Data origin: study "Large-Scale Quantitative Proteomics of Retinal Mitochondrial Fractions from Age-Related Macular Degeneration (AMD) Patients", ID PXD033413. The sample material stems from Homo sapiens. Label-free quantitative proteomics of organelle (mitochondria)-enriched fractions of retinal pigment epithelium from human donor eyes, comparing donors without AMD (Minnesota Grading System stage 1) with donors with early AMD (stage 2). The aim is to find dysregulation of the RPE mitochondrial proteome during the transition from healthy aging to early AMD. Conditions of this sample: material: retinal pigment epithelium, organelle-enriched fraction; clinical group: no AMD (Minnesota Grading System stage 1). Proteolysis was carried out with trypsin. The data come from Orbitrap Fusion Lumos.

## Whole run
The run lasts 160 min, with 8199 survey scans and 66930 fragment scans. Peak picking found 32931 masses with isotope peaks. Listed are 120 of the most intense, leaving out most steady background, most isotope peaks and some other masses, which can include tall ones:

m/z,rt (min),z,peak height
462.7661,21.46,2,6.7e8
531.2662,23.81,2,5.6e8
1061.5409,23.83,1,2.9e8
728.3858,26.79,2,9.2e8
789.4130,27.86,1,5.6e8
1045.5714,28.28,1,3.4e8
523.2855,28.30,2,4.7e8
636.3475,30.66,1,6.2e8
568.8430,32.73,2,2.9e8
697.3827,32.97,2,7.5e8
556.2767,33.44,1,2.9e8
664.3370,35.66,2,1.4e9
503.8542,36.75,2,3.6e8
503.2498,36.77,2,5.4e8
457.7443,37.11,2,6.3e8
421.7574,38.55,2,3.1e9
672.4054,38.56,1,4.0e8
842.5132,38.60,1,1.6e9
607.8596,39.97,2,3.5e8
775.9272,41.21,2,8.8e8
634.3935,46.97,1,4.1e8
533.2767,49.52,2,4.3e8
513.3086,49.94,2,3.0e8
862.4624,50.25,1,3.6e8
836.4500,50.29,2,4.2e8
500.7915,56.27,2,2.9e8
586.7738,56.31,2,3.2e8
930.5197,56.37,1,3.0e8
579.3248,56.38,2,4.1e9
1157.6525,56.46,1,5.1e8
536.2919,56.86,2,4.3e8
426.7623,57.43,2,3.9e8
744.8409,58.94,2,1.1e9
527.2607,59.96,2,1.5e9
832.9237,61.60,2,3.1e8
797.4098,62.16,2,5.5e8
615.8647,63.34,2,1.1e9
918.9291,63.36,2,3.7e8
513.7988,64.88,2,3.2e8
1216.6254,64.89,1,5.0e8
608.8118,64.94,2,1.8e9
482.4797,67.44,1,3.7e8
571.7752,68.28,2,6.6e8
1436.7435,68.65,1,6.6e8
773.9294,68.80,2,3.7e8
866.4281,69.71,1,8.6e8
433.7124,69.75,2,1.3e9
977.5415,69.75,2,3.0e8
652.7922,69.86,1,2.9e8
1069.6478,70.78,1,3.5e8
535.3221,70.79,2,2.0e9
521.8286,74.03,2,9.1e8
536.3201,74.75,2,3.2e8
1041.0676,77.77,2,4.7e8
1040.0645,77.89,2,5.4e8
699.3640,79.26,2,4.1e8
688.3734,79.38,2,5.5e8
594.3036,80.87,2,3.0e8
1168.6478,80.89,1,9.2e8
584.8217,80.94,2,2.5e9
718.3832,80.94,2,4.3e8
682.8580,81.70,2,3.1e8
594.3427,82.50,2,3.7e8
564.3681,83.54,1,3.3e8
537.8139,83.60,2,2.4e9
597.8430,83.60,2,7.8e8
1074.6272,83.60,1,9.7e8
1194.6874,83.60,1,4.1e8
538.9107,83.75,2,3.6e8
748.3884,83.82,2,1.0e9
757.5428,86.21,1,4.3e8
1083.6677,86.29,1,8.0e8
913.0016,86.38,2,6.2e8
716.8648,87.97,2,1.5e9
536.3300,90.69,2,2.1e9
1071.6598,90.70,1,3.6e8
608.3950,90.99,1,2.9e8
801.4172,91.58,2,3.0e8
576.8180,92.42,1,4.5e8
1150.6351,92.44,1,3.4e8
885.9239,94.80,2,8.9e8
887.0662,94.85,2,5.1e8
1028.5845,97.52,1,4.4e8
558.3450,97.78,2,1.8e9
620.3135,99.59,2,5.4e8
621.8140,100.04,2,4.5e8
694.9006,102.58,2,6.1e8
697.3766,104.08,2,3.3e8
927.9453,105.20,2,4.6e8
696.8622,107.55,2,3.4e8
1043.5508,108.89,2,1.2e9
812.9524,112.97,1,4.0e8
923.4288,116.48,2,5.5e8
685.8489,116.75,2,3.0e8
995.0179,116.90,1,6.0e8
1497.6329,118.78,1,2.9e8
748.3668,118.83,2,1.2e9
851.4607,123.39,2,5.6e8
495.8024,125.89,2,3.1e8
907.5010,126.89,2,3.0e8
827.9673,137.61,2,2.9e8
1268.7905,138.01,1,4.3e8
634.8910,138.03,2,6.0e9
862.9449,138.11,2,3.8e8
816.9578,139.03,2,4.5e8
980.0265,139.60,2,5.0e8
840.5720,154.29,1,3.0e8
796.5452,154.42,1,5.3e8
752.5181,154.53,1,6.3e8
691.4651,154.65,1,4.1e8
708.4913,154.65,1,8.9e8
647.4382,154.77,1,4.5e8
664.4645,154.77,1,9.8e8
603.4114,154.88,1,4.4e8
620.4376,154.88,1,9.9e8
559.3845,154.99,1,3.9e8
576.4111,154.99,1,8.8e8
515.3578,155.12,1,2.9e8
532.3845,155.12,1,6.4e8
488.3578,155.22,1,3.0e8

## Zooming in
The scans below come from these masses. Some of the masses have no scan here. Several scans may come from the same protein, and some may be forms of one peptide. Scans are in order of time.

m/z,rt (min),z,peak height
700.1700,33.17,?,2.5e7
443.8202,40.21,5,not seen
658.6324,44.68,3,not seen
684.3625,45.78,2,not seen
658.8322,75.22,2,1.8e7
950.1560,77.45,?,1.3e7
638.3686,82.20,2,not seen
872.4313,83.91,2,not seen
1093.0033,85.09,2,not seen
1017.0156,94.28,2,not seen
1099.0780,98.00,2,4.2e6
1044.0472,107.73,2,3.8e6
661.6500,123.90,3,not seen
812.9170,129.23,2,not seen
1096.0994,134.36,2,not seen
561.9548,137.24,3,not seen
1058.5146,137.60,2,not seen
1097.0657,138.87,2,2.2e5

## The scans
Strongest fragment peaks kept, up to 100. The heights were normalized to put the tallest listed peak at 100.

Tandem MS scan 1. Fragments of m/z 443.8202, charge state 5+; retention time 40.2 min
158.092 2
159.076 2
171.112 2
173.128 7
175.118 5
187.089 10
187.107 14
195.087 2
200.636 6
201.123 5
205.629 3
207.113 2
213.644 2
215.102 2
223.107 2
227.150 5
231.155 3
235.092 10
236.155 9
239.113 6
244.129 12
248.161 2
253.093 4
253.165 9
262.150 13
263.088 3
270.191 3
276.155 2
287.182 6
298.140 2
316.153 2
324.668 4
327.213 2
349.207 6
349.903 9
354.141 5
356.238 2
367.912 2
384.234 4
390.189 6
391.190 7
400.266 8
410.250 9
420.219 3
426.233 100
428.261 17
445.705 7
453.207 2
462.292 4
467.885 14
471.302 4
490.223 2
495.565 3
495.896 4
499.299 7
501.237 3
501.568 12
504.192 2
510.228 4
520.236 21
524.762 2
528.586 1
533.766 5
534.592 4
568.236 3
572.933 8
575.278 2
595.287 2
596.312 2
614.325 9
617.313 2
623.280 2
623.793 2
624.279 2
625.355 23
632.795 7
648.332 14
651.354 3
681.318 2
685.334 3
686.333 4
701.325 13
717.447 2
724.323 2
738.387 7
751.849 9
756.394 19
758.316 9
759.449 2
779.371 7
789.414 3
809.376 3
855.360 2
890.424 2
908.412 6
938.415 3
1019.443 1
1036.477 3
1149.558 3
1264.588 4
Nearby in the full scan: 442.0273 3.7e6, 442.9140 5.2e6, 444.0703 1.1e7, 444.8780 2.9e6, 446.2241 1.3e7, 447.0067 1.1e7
Peptide call: LRGTADVTHDLQEMKEESR (prob. 0.99)
Protein: Solute carrier family 2, facilitated glucose transporter member 1 (SLC2A1, P11166)
Ions assigned:
m/z 158.092: y1-NH3
m/z 175.118: y1
m/z 205.629: b4-H2O++
m/z 253.165: b2-NH3
m/z 262.150: y2
m/z 270.191: b2
m/z 316.153: y5-NH3++
m/z 324.668: y5++
m/z 327.213: b3
m/z 354.141: internal THD
m/z 390.189: y6++
m/z 391.190: y3
m/z 400.266: a4
m/z 410.250: b4-H2O
m/z 428.261: b4
m/z 445.705: y7-H2O++
m/z 453.207: internal DVTH
m/z 467.885: y11+++
m/z 471.302: a5
m/z 499.299: b5
m/z 501.568: y12+++
m/z 510.228: y8-NH3++
m/z 520.236: y4
m/z 524.762: b10-H2O++
m/z 533.766: b10++
m/z 534.592: y13+++
m/z 572.933: y14+++
m/z 575.278: y9++
m/z 596.312: b6-H2O
m/z 614.325: b6
m/z 623.793: y10-H2O++
m/z 624.279: y10-NH3++
m/z 632.795: y10++
m/z 648.332: y5
m/z 701.325: y11++
m/z 751.849: y12++
m/z 779.371: y6
m/z 908.412: y7
m/z 1019.443: y8-NH3
m/z 1036.477: y8
m/z 1149.558: y9
m/z 1264.588: y10

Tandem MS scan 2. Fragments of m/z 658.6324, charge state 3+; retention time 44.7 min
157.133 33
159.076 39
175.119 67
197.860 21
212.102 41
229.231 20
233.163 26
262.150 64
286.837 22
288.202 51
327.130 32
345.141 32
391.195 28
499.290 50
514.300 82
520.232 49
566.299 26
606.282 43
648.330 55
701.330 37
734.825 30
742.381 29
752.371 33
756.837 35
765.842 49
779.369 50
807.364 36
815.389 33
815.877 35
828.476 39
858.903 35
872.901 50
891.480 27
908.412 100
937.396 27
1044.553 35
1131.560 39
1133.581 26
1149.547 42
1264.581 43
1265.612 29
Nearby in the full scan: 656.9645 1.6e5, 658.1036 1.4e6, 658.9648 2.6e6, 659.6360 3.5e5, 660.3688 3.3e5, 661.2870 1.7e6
Compared with scan 1, this peptide measures about 241.19 Da lighter. Shared peaks include scan 1's y3, y4, y5, y6, y7, y9, y10 and y11++.
Peptide call: GTADVT(+27.99)HDLQEMKEESR (prob. 0.90)
Protein: Solute carrier family 2, facilitated glucose transporter member 1 (SLC2A1, P11166)
Ions assigned:
m/z 159.076: b2
m/z 175.119: y1
m/z 212.102: b3-H2O
m/z 262.150: y2
m/z 327.130: b4-H2O
m/z 345.141: b4
m/z 391.195: y3
m/z 520.232: y4
m/z 648.330: y5
m/z 701.330: y11++
m/z 756.837: y12-H2O++
m/z 765.842: y12++
m/z 779.369: y6
m/z 815.389: y13++
m/z 872.901: y14++
m/z 908.412: y7
m/z 1131.560: y9-H2O
m/z 1149.547: y9
m/z 1264.581: y10

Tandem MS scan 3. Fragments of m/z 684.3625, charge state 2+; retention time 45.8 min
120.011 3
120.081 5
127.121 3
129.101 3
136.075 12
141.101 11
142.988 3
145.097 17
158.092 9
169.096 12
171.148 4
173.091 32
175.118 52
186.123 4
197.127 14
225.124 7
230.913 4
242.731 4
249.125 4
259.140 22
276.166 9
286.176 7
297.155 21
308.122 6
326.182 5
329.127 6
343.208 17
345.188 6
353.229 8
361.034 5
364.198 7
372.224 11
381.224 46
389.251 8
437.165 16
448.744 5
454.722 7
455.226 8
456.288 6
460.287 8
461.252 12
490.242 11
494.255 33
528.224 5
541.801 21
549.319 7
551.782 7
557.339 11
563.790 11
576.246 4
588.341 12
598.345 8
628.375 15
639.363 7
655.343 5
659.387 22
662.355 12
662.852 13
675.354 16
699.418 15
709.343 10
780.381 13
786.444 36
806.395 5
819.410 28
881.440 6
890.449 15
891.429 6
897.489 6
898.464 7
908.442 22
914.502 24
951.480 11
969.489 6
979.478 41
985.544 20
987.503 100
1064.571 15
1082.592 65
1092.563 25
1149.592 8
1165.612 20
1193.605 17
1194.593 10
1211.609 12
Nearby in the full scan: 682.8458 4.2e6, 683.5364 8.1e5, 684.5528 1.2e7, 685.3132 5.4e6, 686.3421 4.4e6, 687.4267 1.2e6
Peptide call: (-17.03)-QLRPAC(+57.02)AQALTR (prob. 0.99)
Protein: Mitochondrial Rho GTPase 2 (RHOT2, Q8IXI1)
Ions assigned:
m/z 141.101: internal PA-CO
m/z 158.092: y1-NH3
m/z 169.096: internal PA
m/z 175.118: y1
m/z 197.127: a2
m/z 225.124: b2
m/z 259.140: y2-NH3
m/z 276.166: y2
m/z 286.176: internal ALT
m/z 329.127: internal PAC(+57.02)
m/z 353.229: a3
m/z 364.198: b3-NH3
m/z 372.224: y3-NH3
m/z 381.224: b3
m/z 389.251: y3
m/z 454.722: b8++
m/z 455.226: b8++ M+1
m/z 460.287: y4
m/z 461.252: b4-NH3
m/z 490.242: b9++
m/z 494.255: y9++
m/z 528.224: internal PAC(+57.02)AQ
m/z 549.319: b5
m/z 563.790: y10-NH3++
m/z 588.341: y5
m/z 659.387: y6
m/z 675.354: parent-H2O++
m/z 709.343: b6
m/z 780.381: b7
m/z 819.410: y7
m/z 890.449: y8
m/z 908.442: b8
m/z 951.480: a9
m/z 969.489: y9-H2O
m/z 979.478: b9
m/z 987.503: y9
m/z 1064.571: a10
m/z 1092.563: b10
m/z 1165.612: a11
m/z 1193.605: b11

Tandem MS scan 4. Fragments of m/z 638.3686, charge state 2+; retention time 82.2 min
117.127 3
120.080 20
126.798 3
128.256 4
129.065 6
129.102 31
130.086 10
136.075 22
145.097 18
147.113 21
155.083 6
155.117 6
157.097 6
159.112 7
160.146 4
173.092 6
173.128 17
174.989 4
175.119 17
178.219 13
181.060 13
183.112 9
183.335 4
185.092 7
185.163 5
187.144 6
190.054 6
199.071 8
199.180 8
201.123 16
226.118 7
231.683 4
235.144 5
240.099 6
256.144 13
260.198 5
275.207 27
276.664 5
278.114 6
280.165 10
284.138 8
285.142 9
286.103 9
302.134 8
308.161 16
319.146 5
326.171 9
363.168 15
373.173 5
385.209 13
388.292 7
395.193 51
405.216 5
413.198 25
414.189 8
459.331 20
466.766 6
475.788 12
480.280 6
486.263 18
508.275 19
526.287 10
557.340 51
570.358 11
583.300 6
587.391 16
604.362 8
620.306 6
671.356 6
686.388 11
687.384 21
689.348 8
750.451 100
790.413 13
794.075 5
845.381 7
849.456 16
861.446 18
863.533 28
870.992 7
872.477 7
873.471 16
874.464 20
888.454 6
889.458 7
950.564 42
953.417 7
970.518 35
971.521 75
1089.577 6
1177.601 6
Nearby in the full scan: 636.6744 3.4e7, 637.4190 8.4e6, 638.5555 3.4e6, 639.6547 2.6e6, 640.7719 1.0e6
Peptide call: (-17.03)-QTLSIYQALKK (prob. 0.99)
Protein: Plectin (PLEC, Q15149)
Ions assigned:
m/z 129.102: y1-H2O
m/z 130.086: y1-NH3
m/z 136.075: Imm-Y
m/z 147.113: y1
m/z 185.092: a2
m/z 275.207: y2
m/z 308.161: b3-H2O
m/z 326.171: b3
m/z 363.168: internal YQA
m/z 385.209: a4
m/z 388.292: y3
m/z 395.193: b4-H2O
m/z 405.216: internal IYQ
m/z 413.198: b4
m/z 459.331: y4
m/z 475.788: y8++
m/z 508.275: b5-H2O
m/z 526.287: b5
m/z 570.358: y5-NH3
m/z 587.391: y5
m/z 689.348: b6
m/z 750.451: y6
m/z 863.533: y7
m/z 888.454: b8
m/z 889.458: b8 M+1
m/z 950.564: y8

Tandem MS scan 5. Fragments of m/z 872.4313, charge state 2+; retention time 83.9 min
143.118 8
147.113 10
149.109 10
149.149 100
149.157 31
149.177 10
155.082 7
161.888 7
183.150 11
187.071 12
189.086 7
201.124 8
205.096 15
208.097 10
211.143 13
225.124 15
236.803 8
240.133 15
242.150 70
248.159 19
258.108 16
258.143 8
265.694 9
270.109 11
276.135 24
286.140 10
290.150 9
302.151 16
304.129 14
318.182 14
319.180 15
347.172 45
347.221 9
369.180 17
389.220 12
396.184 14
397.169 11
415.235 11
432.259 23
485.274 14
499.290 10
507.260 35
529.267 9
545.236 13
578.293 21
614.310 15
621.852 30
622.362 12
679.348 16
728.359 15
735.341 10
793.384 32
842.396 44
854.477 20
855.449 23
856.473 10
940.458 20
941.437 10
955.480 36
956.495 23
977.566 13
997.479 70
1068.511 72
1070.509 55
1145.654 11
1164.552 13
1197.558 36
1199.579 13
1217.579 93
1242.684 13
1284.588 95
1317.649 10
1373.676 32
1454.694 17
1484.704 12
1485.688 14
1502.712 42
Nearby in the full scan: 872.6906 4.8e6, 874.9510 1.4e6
Peptide call: IQEGVFDINNEAN(-17.03)GIK (prob. 0.70)
Protein: Ras-related protein Rab-2A (RAB2A, P61019), if the peptide is right
Ions assigned:
m/z 147.113: y1
m/z 225.124: b2-NH3
m/z 242.150: b2
m/z 286.140: internal EGV
m/z 485.274: y5
m/z 614.310: y6
m/z 728.359: y7
m/z 842.396: y8
m/z 955.480: y9
m/z 1070.509: y10
m/z 1199.579: y11-H2O
m/z 1217.579: y11
m/z 1373.676: y13
m/z 1484.704: y14-H2O
m/z 1485.688: y14-NH3
m/z 1502.712: y14

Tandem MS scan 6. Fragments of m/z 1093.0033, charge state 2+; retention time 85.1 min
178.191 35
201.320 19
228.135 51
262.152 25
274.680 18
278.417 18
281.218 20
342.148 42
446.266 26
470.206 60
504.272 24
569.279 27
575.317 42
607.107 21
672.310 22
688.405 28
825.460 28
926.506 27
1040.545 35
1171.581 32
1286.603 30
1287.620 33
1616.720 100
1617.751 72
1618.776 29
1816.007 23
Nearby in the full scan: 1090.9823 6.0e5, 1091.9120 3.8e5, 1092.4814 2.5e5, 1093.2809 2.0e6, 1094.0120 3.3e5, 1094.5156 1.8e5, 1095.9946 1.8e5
Peptide call: (-17.03)-QMVQVSDQDMNTHLAEISR (prob. 0.99)
Protein: Plexin-B2 (PLXNB2, O15031)
Ions assigned:
m/z 228.135: internal VQ
m/z 262.152: y2
m/z 342.148: b3
m/z 470.206: b4
m/z 504.272: y4
m/z 569.279: b5
m/z 575.317: y5
m/z 688.405: y6
m/z 825.460: y7
m/z 926.506: y8
m/z 1040.545: y9
m/z 1171.581: y10
m/z 1286.603: y11
m/z 1616.720: y14

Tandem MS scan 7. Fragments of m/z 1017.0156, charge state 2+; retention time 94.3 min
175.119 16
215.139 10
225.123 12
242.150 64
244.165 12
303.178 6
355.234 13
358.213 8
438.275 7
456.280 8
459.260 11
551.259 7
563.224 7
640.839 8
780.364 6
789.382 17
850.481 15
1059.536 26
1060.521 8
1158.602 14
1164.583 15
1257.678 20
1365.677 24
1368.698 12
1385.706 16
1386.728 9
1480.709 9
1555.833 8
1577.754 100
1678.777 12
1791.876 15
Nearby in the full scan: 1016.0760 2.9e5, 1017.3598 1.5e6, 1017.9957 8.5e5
Peptide call: LQITPDSNGEQFSSLIQR (prob. 0.99)
Protein: E3 ubiquitin-protein ligase NEDD4-like (NEDD4L, Q96PU5)
Ions assigned:
m/z 175.119: y1
m/z 215.139: internal IT
m/z 225.123: b2-NH3
m/z 242.150: b2
m/z 303.178: y2
m/z 355.234: b3
m/z 438.275: b4-H2O
m/z 456.280: b4
m/z 789.382: y14++
m/z 850.481: y7
m/z 1365.677: y12
m/z 1480.709: y13
m/z 1577.754: y14
m/z 1791.876: y16

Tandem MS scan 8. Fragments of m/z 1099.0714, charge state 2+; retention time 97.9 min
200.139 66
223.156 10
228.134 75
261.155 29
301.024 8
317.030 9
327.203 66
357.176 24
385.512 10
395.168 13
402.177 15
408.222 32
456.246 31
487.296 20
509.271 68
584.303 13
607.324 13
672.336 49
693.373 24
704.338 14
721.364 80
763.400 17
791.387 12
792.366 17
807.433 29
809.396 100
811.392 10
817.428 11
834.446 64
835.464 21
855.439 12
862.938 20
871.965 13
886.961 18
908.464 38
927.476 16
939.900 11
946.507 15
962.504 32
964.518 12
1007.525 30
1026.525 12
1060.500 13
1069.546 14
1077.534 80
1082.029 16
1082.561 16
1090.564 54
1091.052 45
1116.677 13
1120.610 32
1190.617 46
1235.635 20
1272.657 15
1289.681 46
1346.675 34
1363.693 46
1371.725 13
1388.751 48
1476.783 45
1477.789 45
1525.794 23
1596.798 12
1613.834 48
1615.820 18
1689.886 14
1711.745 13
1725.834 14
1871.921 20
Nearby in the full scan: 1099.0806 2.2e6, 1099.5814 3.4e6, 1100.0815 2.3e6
Peptide call: NLVEQHIQDIVVHYTFNK (prob. 0.99)
Protein: Dolichyl-diphosphooligosaccharide--protein glycosyltransferase subunit 1 (RPN1, P04843)
Ions assigned:
m/z 200.139: a2
m/z 228.134: b2
m/z 261.155: y2
m/z 327.203: b3
m/z 357.176: internal VEQ
m/z 395.168: internal EQH
m/z 402.177: internal HYT
m/z 408.222: y3
m/z 456.246: b4
m/z 509.271: y4
m/z 584.303: b5
m/z 672.336: y5
m/z 704.338: b6-NH3
m/z 721.364: b6
m/z 763.400: b13++
m/z 791.387: y6-H2O
m/z 792.366: y6-NH3
m/z 807.433: y13++
m/z 809.396: y6
m/z 817.428: b7-NH3
m/z 834.446: b7
m/z 862.938: y14-NH3++
m/z 886.961: b15-NH3++
m/z 908.464: y7
m/z 927.476: y15-NH3++
m/z 962.504: b8
m/z 1007.525: y8
m/z 1060.500: b9-NH3
m/z 1077.534: b9
m/z 1090.564: parent-NH3++
m/z 1120.610: y9
m/z 1190.617: b10
m/z 1235.635: y10
m/z 1272.657: b11-NH3
m/z 1289.681: b11
m/z 1346.675: y11-NH3
m/z 1363.693: y11
m/z 1371.725: b12-NH3
m/z 1388.751: b12
m/z 1476.783: y12
m/z 1477.789: y12 M+1
m/z 1525.794: b13
m/z 1596.798: y13-NH3
m/z 1613.834: y13

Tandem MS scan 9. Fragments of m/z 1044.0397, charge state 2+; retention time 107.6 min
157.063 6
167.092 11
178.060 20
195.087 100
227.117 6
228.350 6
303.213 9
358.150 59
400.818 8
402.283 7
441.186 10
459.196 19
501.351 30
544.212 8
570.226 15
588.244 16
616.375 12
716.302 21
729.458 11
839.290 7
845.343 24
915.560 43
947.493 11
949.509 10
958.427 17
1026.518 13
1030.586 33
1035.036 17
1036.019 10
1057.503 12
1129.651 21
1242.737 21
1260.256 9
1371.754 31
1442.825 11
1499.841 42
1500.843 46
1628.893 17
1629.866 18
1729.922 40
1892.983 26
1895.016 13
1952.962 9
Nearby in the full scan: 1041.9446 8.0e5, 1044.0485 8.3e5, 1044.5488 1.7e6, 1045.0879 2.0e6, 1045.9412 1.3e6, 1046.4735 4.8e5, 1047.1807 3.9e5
Peptide call: GHYTEGAELVDSVLDVVRK (prob. 0.99)
Protein: Tubulin beta-4B chain (TUBB4B, P68371) (or a close relative)
Ions assigned:
m/z 167.092: a2
m/z 195.087: b2
m/z 303.213: y2
m/z 358.150: b3
m/z 402.283: y3
m/z 441.186: b4-H2O
m/z 459.196: b4
m/z 501.351: y4
m/z 570.226: b5-H2O
m/z 588.244: b5
m/z 616.375: y5
m/z 716.302: b7
m/z 729.458: y6
m/z 845.343: b8
m/z 915.560: y8
m/z 958.427: b9
m/z 1030.586: y9
m/z 1035.036: parent-H2O++
m/z 1057.503: b10
m/z 1129.651: y10
m/z 1242.737: y11
m/z 1442.825: y13
m/z 1499.841: y14
m/z 1500.843: y14 M+1
m/z 1628.893: y15
m/z 1729.922: y16
m/z 1892.983: y17

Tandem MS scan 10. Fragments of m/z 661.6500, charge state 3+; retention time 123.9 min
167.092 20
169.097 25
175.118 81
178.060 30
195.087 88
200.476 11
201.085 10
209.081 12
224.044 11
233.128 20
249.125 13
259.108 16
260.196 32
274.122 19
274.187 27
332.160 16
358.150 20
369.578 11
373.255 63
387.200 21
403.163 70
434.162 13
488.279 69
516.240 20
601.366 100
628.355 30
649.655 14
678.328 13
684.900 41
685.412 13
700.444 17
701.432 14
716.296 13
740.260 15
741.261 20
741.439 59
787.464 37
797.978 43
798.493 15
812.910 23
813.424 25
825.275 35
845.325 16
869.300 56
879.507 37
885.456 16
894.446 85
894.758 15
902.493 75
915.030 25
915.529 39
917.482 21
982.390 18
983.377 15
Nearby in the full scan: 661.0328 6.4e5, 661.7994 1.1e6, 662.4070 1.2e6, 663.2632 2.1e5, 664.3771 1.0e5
Peptide call: GHYTEGAELVDSVLDVVR with an aluminium ion in place of three protons (+23.958 Da) (unlocalised) (prob. 0.90)
Protein: Tubulin beta-4B chain (TUBB4B, P68371) (or a close relative)
Ions assigned:
m/z 167.092: a2
m/z 175.118: y1
m/z 195.087: b2
m/z 201.085: internal AE
m/z 274.187: y2
m/z 358.150: b3
m/z 373.255: y3
m/z 488.279: y4
m/z 601.366: y5
m/z 700.444: y6
m/z 740.260: b7
m/z 787.464: y7
m/z 869.300: b8
m/z 885.456: y8-NH3
m/z 902.493: y8
m/z 982.390: b9

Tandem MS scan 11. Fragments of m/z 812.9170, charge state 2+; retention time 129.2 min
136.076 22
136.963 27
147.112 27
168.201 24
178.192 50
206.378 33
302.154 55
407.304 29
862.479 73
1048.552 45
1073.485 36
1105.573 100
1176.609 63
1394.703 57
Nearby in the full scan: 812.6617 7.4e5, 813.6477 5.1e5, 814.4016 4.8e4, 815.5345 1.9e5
Peptide call: MVAFAGWSLPVQYR (prob. 0.90)
Protein: Aminomethyltransferase, mitochondrial (AMT, P48728)
Ions assigned:
m/z 136.076: Imm-Y
m/z 302.154: b3
m/z 862.479: y7
m/z 1048.552: y8
m/z 1105.573: y9
m/z 1176.609: y10
m/z 1394.703: y12

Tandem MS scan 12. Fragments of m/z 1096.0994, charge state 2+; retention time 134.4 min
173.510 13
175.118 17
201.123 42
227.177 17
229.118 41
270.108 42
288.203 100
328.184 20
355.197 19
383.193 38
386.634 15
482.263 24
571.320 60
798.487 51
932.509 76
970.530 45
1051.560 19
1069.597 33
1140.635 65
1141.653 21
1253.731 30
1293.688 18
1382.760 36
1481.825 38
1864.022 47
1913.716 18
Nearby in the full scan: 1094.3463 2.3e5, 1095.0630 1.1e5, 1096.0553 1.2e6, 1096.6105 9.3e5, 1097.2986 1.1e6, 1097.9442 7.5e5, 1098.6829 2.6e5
Peptide call: DIVPGDIVEIAVGDKVPADIR (prob. 0.99)
Protein: Sarcoplasmic/endoplasmic reticulum calcium ATPase 2 (ATP2A2, P16615)
Ions assigned:
m/z 175.118: y1
m/z 201.123: a2
m/z 229.118: b2
m/z 270.108: internal PGD
m/z 288.203: y2
m/z 328.184: b3
m/z 383.193: internal PGDI
m/z 482.263: b5
m/z 571.320: y5
m/z 798.487: y7
m/z 932.509: y18++
m/z 970.530: y9
m/z 1051.560: b10
m/z 1069.597: y10
m/z 1140.635: y11
m/z 1253.731: y12
m/z 1382.760: y13
m/z 1481.825: y14
m/z 1864.022: y18

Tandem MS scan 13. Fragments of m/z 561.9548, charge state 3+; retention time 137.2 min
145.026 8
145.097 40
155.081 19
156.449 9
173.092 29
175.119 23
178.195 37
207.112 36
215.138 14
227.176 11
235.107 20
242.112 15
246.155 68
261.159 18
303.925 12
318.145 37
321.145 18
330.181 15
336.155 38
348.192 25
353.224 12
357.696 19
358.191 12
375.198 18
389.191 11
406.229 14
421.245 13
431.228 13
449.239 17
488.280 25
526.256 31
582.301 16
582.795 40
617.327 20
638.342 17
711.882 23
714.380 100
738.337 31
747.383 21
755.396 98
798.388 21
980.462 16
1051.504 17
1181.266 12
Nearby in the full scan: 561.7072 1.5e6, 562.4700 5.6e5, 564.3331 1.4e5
Peptide call: ATSFLLALEPELEAR plus an aluminium ion in place of three protons (+23.958 Da), site not determined (prob. 0.90)
Protein: Dolichyl-diphosphooligosaccharide--protein glycosyltransferase subunit 1 (RPN1, P04843)
Ions assigned:
m/z 145.097: a2
m/z 155.081: b2-H2O
m/z 173.092: b2
m/z 175.119: y1
m/z 207.112: internal SF-CO
m/z 227.176: internal LL
m/z 235.107: internal SF
m/z 242.112: b3-H2O
m/z 246.155: y2
m/z 261.159: internal FL
m/z 318.145: internal TSF-H2O
m/z 330.181: internal SFL-H2O
m/z 336.155: internal TSF
m/z 348.192: internal SFL
m/z 357.696: y6++
m/z 375.198: y3
m/z 449.239: internal TSFL
m/z 488.280: y4
m/z 526.256: y9++
m/z 582.795: y10++
m/z 617.327: y5
m/z 714.380: y6
m/z 747.383: y13-H2O++
m/z 798.388: y14-NH3++
m/z 980.462: y8
m/z 1051.504: y9

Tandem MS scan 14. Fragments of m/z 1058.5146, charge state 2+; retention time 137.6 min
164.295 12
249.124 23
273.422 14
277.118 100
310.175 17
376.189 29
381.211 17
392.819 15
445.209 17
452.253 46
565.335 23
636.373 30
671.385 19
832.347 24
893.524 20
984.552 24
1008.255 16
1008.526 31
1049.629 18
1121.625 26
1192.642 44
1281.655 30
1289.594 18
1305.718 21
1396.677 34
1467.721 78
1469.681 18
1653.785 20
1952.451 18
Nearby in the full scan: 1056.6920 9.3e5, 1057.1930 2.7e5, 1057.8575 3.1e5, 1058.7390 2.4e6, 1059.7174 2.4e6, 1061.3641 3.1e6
Peptide call: FEVSSVADC(+57.02)LDSAVALAAYK (prob. 0.99)
Protein: Peroxisomal acyl-coenzyme A oxidase 3 (ACOX3, O15254)
Ions assigned:
m/z 249.124: a2
m/z 277.118: b2
m/z 310.175: y2
m/z 376.189: b3
m/z 381.211: y3
m/z 445.209: b4-H2O
m/z 452.253: y4
m/z 565.335: y5
m/z 636.373: y6
m/z 893.524: y9
m/z 1008.526: y10
m/z 1121.625: y11
m/z 1281.655: y12
m/z 1396.677: y13
m/z 1467.721: y14
m/z 1653.785: y16

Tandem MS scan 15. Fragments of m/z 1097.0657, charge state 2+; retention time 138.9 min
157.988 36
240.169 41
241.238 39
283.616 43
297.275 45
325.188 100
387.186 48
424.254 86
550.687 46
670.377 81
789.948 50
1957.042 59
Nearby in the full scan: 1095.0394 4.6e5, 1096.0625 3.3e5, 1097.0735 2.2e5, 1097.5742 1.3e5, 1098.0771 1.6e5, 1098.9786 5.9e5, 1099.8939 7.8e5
Peptide call: LSDALAVEDDQVAPVPLNVVE (prob. 0.60)
Protein: Kinectin (KTN1, Q86UP2), if the peptide is right
Ions assigned:
m/z 387.186: b4
m/z 670.377: b7

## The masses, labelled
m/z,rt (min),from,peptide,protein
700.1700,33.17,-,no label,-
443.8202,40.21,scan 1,LRGTADVTHDLQEMKEESR,SLC2A1
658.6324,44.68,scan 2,GTADVT(+27.99)HDLQEMKEESR,SLC2A1
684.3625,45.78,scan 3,(-17.03)-QLRPAC(+57.02)AQALTR,RHOT2
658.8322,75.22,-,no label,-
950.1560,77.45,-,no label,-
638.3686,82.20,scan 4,(-17.03)-QTLSIYQALKK,PLEC
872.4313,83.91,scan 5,IQEGVFDINNEAN(-17.03)GIK (uncertain),"RAB2A, if the peptide is right"
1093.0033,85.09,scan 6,(-17.03)-QMVQVSDQDMNTHLAEISR,PLXNB2
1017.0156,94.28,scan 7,LQITPDSNGEQFSSLIQR,NEDD4L
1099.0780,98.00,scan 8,NLVEQHIQDIVVHYTFNK,RPN1
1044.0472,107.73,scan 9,GHYTEGAELVDSVLDVVRK,TUBB4B (or a close relative)
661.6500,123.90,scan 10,GHYTEGAELVDSVLDVVR + an aluminium ion in place of three protons (+23.958 Da) (site open),TUBB4B (or a close relative)
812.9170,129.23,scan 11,MVAFAGWSLPVQYR,AMT
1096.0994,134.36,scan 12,DIVPGDIVEIAVGDKVPADIR,ATP2A2
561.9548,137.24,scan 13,"ATSFLLALEPELEAR, carrying an aluminium ion in place of three protons (+23.958 Da) at an undetermined site",RPN1
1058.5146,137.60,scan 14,FEVSSVADC(+57.02)LDSAVALAAYK,ACOX3
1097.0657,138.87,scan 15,LSDALAVEDDQVAPVPLNVVE (uncertain),"KTN1, if the peptide is right"

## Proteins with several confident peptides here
- Scans 1 and 2: 2 peptides of Solute carrier family 2, facilitated glucose transporter member 1 (SLC2A1, P11166). These scans cover residues 231-249 of its 492 residues.
- Scans 8 and 13: 2 peptides of Dolichyl-diphosphooligosaccharide--protein glycosyltransferase subunit 1 (RPN1, P04843). These scans cover residues 66-80 and 415-432 of its 607 residues.
- Scans 9 and 10: 2 peptides of Tubulin beta-4B chain (TUBB4B, P68371). These scans cover residues 104-122 of its 445 residues. Each could also come from a close relative.